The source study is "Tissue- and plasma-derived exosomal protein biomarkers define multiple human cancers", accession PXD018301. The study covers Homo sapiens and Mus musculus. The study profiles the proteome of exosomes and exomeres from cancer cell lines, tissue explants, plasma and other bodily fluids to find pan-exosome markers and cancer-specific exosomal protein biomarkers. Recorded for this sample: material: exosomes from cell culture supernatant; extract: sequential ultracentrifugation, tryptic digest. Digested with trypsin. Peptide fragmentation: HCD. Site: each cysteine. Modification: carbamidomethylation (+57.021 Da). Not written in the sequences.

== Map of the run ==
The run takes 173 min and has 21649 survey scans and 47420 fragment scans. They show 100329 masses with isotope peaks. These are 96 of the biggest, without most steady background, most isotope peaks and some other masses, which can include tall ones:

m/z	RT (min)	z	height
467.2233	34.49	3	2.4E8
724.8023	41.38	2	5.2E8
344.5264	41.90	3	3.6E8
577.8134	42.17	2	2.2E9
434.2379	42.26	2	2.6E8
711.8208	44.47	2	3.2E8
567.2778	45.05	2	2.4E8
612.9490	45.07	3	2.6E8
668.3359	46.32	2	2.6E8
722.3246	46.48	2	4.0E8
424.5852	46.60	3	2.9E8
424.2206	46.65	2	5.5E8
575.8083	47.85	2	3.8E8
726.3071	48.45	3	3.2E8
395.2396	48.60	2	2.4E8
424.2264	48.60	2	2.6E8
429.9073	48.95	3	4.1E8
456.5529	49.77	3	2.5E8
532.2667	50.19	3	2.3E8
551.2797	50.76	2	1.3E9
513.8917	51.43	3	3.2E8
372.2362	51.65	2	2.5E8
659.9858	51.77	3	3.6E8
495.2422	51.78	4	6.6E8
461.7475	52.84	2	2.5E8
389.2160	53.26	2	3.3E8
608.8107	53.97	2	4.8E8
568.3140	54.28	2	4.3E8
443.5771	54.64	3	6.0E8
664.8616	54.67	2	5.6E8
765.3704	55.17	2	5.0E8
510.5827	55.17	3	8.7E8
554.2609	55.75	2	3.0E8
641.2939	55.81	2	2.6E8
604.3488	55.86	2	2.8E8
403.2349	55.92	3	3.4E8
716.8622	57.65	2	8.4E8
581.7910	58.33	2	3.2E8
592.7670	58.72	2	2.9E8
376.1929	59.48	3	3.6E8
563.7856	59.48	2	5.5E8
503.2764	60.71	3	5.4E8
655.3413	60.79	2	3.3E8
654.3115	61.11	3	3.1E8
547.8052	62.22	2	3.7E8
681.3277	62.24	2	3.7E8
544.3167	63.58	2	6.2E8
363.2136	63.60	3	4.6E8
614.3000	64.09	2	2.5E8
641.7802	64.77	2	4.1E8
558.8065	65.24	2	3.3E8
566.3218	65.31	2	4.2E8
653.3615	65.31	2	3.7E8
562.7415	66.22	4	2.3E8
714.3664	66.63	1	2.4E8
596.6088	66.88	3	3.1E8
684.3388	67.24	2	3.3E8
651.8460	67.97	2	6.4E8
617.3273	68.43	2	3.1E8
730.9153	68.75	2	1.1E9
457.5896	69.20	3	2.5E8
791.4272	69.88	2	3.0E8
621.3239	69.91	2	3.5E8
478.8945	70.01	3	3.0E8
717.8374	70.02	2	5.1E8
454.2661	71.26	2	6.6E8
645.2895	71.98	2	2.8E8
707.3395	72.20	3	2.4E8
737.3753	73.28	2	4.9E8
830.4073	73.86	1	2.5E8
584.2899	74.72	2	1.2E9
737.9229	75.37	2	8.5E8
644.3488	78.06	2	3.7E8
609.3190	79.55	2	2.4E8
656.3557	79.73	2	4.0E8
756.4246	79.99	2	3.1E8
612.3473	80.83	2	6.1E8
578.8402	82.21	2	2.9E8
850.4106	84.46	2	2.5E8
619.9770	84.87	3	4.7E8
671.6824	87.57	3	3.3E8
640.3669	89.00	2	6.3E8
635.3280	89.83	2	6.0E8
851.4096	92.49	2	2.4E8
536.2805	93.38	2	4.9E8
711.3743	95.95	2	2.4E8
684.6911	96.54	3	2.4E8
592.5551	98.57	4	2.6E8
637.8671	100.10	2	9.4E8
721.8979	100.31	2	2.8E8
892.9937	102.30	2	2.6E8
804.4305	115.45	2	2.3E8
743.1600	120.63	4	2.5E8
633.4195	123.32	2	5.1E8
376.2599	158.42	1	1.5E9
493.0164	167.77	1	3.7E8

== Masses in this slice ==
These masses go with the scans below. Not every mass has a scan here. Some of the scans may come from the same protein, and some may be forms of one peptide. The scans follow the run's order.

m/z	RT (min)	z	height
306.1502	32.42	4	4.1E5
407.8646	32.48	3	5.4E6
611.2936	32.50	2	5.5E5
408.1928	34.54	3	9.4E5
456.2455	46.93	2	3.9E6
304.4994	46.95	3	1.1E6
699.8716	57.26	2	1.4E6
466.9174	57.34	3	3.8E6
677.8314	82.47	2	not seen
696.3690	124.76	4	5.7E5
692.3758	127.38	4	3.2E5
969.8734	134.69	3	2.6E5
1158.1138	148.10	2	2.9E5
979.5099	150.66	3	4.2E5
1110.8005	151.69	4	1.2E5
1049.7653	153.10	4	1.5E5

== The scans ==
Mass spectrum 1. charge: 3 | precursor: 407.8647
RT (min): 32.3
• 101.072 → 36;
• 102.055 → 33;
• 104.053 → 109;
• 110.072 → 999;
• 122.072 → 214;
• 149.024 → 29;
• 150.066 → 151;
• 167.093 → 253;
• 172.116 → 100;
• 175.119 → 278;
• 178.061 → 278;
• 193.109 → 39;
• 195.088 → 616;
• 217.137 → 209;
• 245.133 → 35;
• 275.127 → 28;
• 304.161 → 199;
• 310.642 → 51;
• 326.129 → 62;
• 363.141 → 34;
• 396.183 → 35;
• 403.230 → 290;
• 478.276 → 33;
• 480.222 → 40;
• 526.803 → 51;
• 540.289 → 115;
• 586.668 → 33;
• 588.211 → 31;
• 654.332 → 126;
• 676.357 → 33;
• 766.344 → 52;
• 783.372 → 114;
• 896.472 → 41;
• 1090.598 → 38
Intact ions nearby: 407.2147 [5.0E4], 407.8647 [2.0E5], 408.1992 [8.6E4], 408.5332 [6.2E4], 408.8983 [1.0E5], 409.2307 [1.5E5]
Top hit: GHMLENHVER - 0.99
From: Inter-alpha-trypsin inhibitor heavy chain H1 (ITIH1, P19827)
Peak identities:
175.12,y1
304.16,y2
403.23,y3
540.29,y4
654.33,y5
783.37,y6
195.09,b2
326.13,b3
766.34,y6-NH3
167.09,a2
217.14,int(ML-CO)
245.13,int(ML)
480.22,int(ENHV)
102.06,immonium E
104.05,immonium M
110.07,immonium H

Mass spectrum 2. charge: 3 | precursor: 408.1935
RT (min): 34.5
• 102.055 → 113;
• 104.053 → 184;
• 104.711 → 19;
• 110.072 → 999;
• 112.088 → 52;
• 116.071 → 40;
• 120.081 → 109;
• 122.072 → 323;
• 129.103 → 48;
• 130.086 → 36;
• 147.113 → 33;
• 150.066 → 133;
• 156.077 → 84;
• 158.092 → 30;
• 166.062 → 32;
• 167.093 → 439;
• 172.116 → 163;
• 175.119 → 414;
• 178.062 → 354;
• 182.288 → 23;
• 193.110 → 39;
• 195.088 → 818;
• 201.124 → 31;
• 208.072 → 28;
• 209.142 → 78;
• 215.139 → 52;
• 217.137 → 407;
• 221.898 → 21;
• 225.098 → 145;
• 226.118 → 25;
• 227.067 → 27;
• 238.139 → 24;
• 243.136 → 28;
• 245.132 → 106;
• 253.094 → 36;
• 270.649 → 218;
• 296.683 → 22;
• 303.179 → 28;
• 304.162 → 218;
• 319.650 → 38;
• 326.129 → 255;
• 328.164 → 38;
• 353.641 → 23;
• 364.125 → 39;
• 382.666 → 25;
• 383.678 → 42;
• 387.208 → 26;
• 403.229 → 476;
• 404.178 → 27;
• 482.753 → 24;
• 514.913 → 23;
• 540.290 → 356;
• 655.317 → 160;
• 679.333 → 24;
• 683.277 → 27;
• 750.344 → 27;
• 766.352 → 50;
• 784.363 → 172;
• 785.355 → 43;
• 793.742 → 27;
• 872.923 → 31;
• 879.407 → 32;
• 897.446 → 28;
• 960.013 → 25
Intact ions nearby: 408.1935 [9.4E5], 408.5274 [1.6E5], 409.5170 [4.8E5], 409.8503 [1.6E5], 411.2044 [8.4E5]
Relative to scan 1, this peptide measures about 0.99 Da heavier. Shared peaks include that scan's b2, b3, y1, y2, y3 and y4. Moved by the same mass: that scan's y5 to 655.32, y6 to 784.36.
Top hit: GHMLEN[+0.9840]HVER - 0.99
From: Inter-alpha-trypsin inhibitor heavy chain H1 (ITIH1, P19827)
Peak identities:
175.12,y1
304.16,y2
403.23,y3
540.29,y4
270.65,y4++
655.32,y5
328.16,y5++
784.36,y6
897.45,y7
195.09,b2
326.13,b3
683.28,b6
158.09,y1-NH3
319.65,y5-NH3++
766.35,y6-H2O
383.68,y6-H2O++
167.09,a2
215.14,int(LE-CO)
217.14,int(ML-CO)
225.10,int(N[+0.9840]H-CO)
243.14,int(LE)
245.13,int(ML)
253.09,int(N[+0.9840]H)
102.06,immonium E
104.05,immonium M
110.07,immonium H
112.09,immonium R-NH3

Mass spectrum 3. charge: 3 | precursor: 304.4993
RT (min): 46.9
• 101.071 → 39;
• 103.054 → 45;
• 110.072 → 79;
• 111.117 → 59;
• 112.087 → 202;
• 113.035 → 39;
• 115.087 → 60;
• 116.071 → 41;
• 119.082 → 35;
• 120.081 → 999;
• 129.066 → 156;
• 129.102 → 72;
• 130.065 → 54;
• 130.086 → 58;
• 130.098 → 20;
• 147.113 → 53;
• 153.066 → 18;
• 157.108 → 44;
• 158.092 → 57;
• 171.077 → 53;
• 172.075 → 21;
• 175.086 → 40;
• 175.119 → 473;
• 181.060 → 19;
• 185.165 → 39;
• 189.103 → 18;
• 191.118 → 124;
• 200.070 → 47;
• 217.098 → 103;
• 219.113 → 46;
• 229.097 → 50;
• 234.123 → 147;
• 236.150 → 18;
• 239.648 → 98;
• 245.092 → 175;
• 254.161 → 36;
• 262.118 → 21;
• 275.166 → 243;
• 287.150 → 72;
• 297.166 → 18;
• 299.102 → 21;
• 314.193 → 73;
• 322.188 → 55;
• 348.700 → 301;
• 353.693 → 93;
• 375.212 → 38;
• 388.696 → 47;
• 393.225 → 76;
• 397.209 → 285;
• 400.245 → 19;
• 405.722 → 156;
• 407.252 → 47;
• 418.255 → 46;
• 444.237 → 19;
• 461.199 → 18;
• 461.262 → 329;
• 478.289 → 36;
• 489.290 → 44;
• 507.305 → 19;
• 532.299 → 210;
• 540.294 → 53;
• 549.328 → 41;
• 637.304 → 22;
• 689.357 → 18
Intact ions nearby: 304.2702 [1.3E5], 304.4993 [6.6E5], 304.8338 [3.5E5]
Top hit: TNFAFRR - 0.99
From: Afamin (AFM, P43652)
Peak identities:
175.12,y1
478.29,y3
239.65,y3++
549.33,y4
275.17,y4++
348.70,y5++
405.72,y6++
157.11,y1-H2O
158.09,y1-NH3
314.19,y2-NH3
461.26,y3-NH3
532.30,y4-NH3
397.21,y6-NH3++
191.12,int(FA-CO)
219.11,int(FA)
234.12,int(NF-CO)
262.12,int(NF)
375.21,int(AFR)
112.09,immonium R-NH3
120.08,immonium F

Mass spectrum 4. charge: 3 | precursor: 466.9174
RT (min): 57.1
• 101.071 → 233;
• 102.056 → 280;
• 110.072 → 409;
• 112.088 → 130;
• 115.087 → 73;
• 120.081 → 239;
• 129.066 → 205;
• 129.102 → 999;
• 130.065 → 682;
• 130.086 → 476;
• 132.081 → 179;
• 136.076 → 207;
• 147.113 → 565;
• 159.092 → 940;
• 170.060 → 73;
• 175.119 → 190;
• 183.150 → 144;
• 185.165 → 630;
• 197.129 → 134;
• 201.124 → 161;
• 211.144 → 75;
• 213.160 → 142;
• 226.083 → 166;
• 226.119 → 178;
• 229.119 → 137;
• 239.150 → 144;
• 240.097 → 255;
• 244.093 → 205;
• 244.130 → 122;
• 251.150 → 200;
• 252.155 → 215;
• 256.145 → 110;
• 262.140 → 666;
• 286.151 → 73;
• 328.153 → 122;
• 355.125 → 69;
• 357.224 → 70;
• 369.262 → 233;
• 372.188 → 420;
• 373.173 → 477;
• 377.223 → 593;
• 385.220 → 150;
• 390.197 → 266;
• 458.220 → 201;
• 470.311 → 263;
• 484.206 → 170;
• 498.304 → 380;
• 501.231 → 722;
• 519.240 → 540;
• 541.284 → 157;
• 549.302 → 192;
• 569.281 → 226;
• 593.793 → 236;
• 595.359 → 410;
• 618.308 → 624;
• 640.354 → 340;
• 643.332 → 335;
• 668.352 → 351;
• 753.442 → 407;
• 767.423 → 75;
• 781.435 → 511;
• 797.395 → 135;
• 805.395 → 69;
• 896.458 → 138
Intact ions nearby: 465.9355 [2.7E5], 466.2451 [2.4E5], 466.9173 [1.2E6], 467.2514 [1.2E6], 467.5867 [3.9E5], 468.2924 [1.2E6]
Top hit: IVREPWVEQDK - 0.99
From: 4-hydroxyphenylpyruvate dioxygenase (Hpd, P49429, Mus musculus)
Peak identities:
147.11,y1
262.14,y2
390.20,y3
519.24,y4
618.31,y5
593.79,y9++
643.33,y10++
213.16,b2
369.26,b3
498.30,b4
595.36,b5
781.44,b6
129.10,y1-H2O
130.09,y1-NH3
244.13,y2-H2O
372.19,y3-H2O
373.17,y3-NH3
501.23,y4-H2O
185.17,a2
470.31,a4
753.44,a6
201.12,int(VE-CO)
229.12,int(VE)
244.09,int(QD)
286.15,int(RE)
385.22,int(VRE)
569.28,int(REPW)
101.07,immonium Q
102.06,immonium E
112.09,immonium R-NH3
159.09,immonium W

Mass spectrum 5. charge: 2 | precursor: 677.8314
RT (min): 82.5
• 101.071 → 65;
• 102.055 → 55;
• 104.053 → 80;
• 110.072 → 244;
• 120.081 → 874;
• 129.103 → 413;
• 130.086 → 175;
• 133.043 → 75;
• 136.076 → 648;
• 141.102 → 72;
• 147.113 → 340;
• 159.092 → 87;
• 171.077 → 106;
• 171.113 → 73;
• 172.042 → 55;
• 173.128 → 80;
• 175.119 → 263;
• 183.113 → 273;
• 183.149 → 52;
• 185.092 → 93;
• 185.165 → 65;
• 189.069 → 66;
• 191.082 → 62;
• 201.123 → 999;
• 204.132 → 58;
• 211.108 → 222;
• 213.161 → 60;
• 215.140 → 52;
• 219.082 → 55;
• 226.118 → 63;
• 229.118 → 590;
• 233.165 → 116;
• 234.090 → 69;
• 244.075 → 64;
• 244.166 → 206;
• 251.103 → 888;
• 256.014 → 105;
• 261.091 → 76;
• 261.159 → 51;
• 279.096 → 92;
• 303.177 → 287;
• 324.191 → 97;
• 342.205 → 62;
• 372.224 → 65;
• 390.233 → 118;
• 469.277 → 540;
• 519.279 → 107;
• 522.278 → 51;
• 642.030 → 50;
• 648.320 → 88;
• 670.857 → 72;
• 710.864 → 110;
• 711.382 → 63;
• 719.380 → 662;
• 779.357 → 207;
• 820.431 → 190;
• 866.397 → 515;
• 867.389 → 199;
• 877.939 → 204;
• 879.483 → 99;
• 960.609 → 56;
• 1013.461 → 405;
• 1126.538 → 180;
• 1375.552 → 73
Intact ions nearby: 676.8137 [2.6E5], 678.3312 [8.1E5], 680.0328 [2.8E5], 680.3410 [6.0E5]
Top hit: EVIFSMEEGSVK - 0.99
From: Echinoderm microtubule-associated protein-like 2 (Eml2, Q7TNG5, Mus musculus)
Peak identities:
147.11,y1
390.23,y4
519.28,y5
648.32,y6
779.36,y7
866.40,y8
1013.46,y9
1126.54,y10
229.12,b2
342.21,b3
129.10,y1-H2O
130.09,y1-NH3
372.22,y4-H2O
211.11,b2-H2O
324.19,b3-H2O
102.06,a1
201.12,a2
185.17,int(VI-CO)
213.16,int(VI)
219.08,int(SM)
233.17,int(IF-CO)
261.09,int(ME)
261.16,int(IF)
104.05,immonium M
120.08,immonium F

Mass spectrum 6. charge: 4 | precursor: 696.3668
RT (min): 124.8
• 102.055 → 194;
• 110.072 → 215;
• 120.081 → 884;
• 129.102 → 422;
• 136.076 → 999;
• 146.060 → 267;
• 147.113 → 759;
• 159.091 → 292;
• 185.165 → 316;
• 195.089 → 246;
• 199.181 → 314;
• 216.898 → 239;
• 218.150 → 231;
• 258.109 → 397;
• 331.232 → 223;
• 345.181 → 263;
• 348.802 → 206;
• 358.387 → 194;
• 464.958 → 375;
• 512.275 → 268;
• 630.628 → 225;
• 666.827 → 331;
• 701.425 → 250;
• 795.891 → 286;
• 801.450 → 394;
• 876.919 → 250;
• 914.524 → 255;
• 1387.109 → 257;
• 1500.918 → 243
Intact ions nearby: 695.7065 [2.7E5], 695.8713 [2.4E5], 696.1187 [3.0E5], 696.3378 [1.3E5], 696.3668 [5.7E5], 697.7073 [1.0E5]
Top hit: GHM[+15.9949]LENHVERLWAYLTIQELLAK picked at isotope +2 - 0.65 or GHM[+15.9949]LEN[+0.9840]HVERLWAYLTIQELLAK picked at isotope +1 - 0.10
Either deamidation, or the instrument picked a heavier isotope.
From: Inter-alpha-trypsin inhibitor heavy chain H1 (ITIH1, P19827), if the peptide is right
Peak identities (top candidate):
147.11,y1
218.15,y2
331.23,y3
701.43,y6
195.09,b2
666.83,b11++
876.92,b14++
129.10,y1-H2O
102.06,immonium E
110.07,immonium H
136.08,immonium Y
159.09,immonium W

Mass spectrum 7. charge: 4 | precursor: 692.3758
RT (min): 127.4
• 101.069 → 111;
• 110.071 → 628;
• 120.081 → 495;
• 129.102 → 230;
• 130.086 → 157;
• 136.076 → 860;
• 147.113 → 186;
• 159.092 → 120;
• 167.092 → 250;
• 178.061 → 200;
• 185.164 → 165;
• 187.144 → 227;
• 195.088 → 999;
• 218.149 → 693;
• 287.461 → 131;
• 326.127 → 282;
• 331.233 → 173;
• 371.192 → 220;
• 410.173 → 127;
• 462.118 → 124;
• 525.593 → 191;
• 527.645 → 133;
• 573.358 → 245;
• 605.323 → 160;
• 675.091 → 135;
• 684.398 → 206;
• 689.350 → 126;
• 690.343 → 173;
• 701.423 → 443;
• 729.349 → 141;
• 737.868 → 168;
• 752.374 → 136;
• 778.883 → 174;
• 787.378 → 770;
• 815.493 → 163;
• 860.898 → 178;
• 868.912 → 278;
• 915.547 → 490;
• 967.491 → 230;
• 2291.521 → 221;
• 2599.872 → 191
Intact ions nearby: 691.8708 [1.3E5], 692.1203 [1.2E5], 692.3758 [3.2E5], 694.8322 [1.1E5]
Top hit: GHMLENHVERLWAYLTIQELLAK picked at isotope +2 - 0.90
From: Inter-alpha-trypsin inhibitor heavy chain H1 (ITIH1, P19827)
Peak identities:
147.11,y1
218.15,y2
331.23,y3
573.36,y5
701.42,y6
915.55,y8
195.09,b2
326.13,b3
787.38,b13++
868.91,b14++
129.10,y1-H2O
130.09,y1-NH3
684.40,y6-NH3
778.88,b13-NH3++
167.09,a2
371.19,int(IQE)
101.07,immonium Q
110.07,immonium H
136.08,immonium Y
159.09,immonium W

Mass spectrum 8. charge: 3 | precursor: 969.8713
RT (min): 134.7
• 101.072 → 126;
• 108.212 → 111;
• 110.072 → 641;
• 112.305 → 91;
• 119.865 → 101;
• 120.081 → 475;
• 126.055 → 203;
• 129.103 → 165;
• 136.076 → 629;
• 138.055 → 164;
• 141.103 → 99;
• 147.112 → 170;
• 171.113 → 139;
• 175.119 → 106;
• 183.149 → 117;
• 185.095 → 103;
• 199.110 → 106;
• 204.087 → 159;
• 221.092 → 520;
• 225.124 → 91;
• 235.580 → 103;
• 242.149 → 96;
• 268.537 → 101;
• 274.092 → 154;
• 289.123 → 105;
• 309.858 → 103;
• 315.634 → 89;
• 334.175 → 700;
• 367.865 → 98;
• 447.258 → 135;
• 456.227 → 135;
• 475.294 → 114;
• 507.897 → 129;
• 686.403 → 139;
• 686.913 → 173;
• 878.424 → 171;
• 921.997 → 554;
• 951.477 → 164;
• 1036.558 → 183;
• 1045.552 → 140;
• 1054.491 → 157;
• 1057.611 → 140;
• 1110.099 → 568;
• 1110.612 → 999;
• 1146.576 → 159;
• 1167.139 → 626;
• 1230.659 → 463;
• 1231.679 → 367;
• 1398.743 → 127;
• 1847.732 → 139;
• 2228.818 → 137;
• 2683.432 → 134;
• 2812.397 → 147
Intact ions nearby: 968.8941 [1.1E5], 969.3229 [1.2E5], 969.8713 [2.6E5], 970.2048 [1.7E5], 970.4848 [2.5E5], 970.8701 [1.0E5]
Top hit: GYLLQIFTKPMQDRPTLFLEVIQR picked at isotope +1 - 0.90
From: 4-hydroxyphenylpyruvate dioxygenase (Hpd, P49429, Mus musculus)
Peak identities:
175.12,y1
686.40,y11++
922.00,y15++
1036.56,y17++
1110.10,y18++
1230.66,y20++
221.09,b2
334.18,b3
447.26,b4
101.07,immonium Q
120.08,immonium F
136.08,immonium Y

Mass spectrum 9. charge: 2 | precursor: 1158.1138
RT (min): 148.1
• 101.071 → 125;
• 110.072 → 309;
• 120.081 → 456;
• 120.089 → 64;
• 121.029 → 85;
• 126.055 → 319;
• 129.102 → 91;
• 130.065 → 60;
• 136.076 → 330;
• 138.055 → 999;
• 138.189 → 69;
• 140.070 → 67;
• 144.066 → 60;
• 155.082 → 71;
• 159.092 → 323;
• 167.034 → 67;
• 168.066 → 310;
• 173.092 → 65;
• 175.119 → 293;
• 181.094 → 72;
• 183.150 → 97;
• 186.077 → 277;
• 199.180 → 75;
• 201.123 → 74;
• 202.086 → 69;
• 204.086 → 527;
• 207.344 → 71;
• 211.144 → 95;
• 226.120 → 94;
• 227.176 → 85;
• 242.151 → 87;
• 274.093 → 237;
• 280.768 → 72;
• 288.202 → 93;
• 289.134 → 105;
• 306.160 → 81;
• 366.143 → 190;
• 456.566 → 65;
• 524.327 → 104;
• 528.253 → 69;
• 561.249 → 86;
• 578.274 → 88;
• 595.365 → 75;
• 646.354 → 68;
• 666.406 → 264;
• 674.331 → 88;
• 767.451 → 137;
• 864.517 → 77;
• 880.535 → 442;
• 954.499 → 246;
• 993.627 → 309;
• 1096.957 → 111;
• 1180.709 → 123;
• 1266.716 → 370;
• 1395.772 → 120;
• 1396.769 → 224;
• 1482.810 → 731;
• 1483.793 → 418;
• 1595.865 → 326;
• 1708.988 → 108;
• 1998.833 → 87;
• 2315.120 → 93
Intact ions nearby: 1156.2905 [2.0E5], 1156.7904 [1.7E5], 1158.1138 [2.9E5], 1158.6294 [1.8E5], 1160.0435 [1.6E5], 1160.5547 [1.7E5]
Top hit: WFGSGALLSESWILTAAHVLR picked at isotope +1 - 0.90
From: Isoform 2 of Mannan-binding lectin serine protease 1 (Masp1, P98064-2, Mus musculus) (or a close relative)
Peak identities:
175.12,y1
288.20,y2
524.33,y4
595.37,y5
666.41,y6
767.45,y7
880.54,y8
993.63,y9
1266.72,y11
1395.77,y12
1482.81,y13
1595.87,y14
1708.99,y15
306.16,a2
242.15,int(GAL)
110.07,immonium H
120.08,immonium F
159.09,immonium W
1396.77,y12 isotope

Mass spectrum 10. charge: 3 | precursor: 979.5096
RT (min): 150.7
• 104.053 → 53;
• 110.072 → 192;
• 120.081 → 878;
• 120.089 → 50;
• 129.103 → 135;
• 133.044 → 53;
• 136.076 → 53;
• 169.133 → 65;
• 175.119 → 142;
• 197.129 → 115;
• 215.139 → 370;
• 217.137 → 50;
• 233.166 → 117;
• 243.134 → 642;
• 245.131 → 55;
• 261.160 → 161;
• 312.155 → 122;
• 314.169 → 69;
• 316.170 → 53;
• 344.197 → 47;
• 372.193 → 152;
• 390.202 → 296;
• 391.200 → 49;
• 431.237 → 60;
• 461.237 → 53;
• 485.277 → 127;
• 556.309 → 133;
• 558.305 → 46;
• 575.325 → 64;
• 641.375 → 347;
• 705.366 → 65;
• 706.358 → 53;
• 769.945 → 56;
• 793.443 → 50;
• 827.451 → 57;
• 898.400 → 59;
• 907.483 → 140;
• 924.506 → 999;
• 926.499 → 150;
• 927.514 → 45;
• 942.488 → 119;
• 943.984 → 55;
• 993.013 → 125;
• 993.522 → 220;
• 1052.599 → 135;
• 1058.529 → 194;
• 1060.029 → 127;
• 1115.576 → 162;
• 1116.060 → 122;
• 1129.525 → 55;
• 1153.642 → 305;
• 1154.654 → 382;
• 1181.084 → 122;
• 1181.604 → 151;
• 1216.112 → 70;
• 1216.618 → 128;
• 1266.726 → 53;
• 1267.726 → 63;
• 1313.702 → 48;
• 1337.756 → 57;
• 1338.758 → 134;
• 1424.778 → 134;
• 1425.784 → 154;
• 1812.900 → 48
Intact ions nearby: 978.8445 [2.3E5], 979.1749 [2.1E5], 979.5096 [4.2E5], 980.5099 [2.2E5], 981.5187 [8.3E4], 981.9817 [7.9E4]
Top hit: ELFLAMLMTACDLSAITKPWPIQQR picked at isotope +3 - 0.99
From: cGMP-specific 3',5'-cyclic phosphodiesterase (PDE5A, O76074)
Peak identities:
175.12,y1
431.24,y3
641.38,y5
827.45,y6
924.51,y7
1052.60,y8
1153.64,y9
1266.73,y10
1337.76,y11
1424.78,y12
942.49,y16++
993.01,y17++
1058.53,y18++
1216.11,y21++
243.13,b2
390.20,b3
705.37,b6
907.48,y7-NH3
372.19,b3-H2O
485.28,b4-H2O
556.31,b5-H2O
215.14,a2
217.14,int(ML-CO)
233.17,int(LF-CO)
245.13,int(ML)
261.16,int(LF)
316.17,int(LAM)
104.05,immonium M
120.08,immonium F
133.04,immonium C(cam)
993.52,y17++ isotope
1154.65,y9 isotope
1216.62,y21++ isotope
1267.73,y10 isotope
1338.76,y11 isotope
1425.78,y12 isotope

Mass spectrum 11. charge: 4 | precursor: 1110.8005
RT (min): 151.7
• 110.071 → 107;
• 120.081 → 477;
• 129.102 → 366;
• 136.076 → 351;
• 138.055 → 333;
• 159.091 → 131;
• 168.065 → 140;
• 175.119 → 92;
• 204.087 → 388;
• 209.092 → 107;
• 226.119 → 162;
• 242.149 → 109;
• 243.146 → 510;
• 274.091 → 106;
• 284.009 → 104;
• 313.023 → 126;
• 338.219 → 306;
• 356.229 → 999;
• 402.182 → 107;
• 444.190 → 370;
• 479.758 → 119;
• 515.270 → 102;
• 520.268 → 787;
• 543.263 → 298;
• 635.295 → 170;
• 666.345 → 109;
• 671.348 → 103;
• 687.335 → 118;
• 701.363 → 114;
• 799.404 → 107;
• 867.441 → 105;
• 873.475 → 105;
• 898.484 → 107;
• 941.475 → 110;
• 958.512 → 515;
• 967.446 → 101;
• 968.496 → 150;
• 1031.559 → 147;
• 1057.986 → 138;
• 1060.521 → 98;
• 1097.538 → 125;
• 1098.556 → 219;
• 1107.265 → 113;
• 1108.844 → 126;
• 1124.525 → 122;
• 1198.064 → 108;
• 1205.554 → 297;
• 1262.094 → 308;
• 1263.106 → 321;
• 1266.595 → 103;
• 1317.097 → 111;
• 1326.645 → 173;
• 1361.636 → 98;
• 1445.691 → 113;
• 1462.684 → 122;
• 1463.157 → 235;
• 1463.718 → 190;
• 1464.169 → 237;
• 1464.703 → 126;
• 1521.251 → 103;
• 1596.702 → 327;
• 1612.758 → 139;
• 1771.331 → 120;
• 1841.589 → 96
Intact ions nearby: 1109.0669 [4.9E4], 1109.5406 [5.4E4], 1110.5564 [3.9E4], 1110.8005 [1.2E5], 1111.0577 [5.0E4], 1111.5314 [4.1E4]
Top hit: NKIPSMQVGFIDAICLQLYEALTHVSEDCFPLLDGCRK picked at isotope +2 - 0.80 or NKIPSMQVGFIDAICLQ[+0.9840]LYEALTHVSEDCFPLLDGCRK picked at isotope +1 - 0.05
Either deamidation, or the instrument picked a heavier isotope.
From: cGMP-specific 3',5'-cyclic phosphodiesterase (PDE5A, O76074)
Peak identities (top candidate):
520.27,y4
635.30,y5
958.51,y8
479.76,y8++
1596.70,y13
967.45,y16++
1205.55,y20++
1262.09,y21++
1462.68,y24++
1361.64,y35+++
243.15,b2
356.23,b3
671.35,b6
799.40,b7
898.48,b8
701.36,b13++
129.10,y1-H2O
941.48,y8-NH3
226.12,b2-NH3
338.22,b3-H2O
1521.25,b27-NH3++
242.15,int(LQ)
444.19,int(PSMQ)
110.07,immonium H
120.08,immonium F
136.08,immonium Y

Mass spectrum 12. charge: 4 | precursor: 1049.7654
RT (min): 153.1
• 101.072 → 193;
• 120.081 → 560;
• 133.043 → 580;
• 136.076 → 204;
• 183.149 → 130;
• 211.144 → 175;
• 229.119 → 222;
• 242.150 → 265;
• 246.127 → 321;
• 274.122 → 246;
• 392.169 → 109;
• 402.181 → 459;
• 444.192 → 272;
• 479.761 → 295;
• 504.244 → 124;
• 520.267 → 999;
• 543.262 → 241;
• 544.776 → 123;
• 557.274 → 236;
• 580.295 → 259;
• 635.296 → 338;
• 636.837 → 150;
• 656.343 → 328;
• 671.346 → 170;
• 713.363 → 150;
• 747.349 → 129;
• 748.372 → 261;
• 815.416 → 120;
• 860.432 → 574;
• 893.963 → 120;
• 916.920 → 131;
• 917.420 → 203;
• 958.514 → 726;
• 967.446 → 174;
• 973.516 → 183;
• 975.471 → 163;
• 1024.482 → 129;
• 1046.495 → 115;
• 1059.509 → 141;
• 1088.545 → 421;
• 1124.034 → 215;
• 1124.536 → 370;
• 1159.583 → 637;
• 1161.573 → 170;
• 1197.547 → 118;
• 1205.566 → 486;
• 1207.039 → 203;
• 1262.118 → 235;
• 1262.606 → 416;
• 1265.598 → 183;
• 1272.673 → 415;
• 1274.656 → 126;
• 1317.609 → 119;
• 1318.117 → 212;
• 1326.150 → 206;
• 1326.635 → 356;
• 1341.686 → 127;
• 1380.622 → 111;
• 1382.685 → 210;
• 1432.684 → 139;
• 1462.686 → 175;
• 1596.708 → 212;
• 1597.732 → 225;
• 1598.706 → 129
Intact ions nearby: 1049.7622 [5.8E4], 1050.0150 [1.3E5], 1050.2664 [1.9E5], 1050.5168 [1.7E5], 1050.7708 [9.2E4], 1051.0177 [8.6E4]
Top hit: IPSMQVGFIDAICLQLYEALTHVSEDCFPLLDGCRK - 0.65 or PISMQVGFIDAICLQLYEALTHVSEDCFPLLDGCRK - 0.35
The order of two neighbouring residues is in doubt.
From: cGMP-specific 3',5'-cyclic phosphodiesterase (PDE5A, O76074), if the peptide is right
Peak identities (top candidate):
520.27,y4
635.30,y5
748.37,y6
958.51,y8
479.76,y8++
1265.60,y10
1380.62,y11
1596.71,y13
916.92,y15++
967.45,y16++
1059.51,y18++
1124.03,y19++
1205.57,y20++
1262.12,y21++
1326.15,y22++
1382.69,y23++
1462.69,y24++
975.47,y24+++
211.14,b2
557.27,b5
656.34,b6
713.36,b7
860.43,b8
973.52,b9
1088.55,b10
1159.58,b11
1272.67,b12
1432.68,b13
544.78,y9-NH3++
1317.61,y22-NH3++
183.15,a2
229.12,int(ID)
242.15,int(LQ)
246.13,int(IC-CO)
274.12,int(IC)
402.18,int(CLQ)
444.19,int(PSMQ)
543.26,int(PSMQV)
101.07,immonium Q
120.08,immonium F
133.04,immonium C(cam)
136.08,immonium Y
917.42,y15++ isotope
1124.54,y19++ isotope
1318.12,y22-NH3++ isotope

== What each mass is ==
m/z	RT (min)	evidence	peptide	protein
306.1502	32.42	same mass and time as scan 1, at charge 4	GHMLENHVER	ITIH1
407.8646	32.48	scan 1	GHMLENHVER	ITIH1
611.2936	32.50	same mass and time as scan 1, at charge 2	GHMLENHVER	ITIH1
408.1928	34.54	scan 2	GHMLEN[+0.9840]HVER	ITIH1
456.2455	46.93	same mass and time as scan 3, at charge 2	TNFAFRR	AFM
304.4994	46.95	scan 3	TNFAFRR	AFM
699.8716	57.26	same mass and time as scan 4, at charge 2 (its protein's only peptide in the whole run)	IVREPWVEQDK	Hpd (rests on one peptide)
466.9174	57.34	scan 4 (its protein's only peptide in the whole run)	IVREPWVEQDK	Hpd (rests on one peptide)
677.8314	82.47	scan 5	EVIFSMEEGSVK	Eml2
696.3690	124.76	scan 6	GHM[+15.9949]LENHVERLWAYLTIQELLAK picked at isotope +2 (uncertain)	ITIH1, if the peptide is right
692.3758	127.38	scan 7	GHMLENHVERLWAYLTIQELLAK picked at isotope +2	ITIH1
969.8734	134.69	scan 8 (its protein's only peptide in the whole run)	GYLLQIFTKPMQDRPTLFLEVIQR picked at isotope +1	Hpd (rests on one peptide)
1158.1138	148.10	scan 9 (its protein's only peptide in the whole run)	WFGSGALLSESWILTAAHVLR picked at isotope +1	Masp1 (or a close relative) (rests on one peptide)
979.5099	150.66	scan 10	ELFLAMLMTACDLSAITKPWPIQQR picked at isotope +3	PDE5A
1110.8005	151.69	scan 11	NKIPSMQVGFIDAICLQLYEALTHVSEDCFPLLDGCRK picked at isotope +2 (uncertain)	PDE5A
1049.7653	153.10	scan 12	IPSMQVGFIDAICLQLYEALTHVSEDCFPLLDGCRK (uncertain)	PDE5A, if the peptide is right

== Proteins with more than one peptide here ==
- Scans 1, 2 and 7: 2 peptides of Inter-alpha-trypsin inhibitor heavy chain H1 (ITIH1, P19827). These scans cover residues 555-577 of its 911 residues. Scan 6 may belong here too.
- Scans 4 and 8: 2 peptides of 4-hydroxyphenylpyruvate dioxygenase (Hpd, P49429, Mus musculus). These scans cover residues 117-127 and 330-353 of its 393 residues.
- Scans 10 and 11: 2 peptides of cGMP-specific 3',5'-cyclic phosphodiesterase (PDE5A, O76074). These scans cover residues 753-777 and 811-848 of its 875 residues. Scan 12 may belong here too.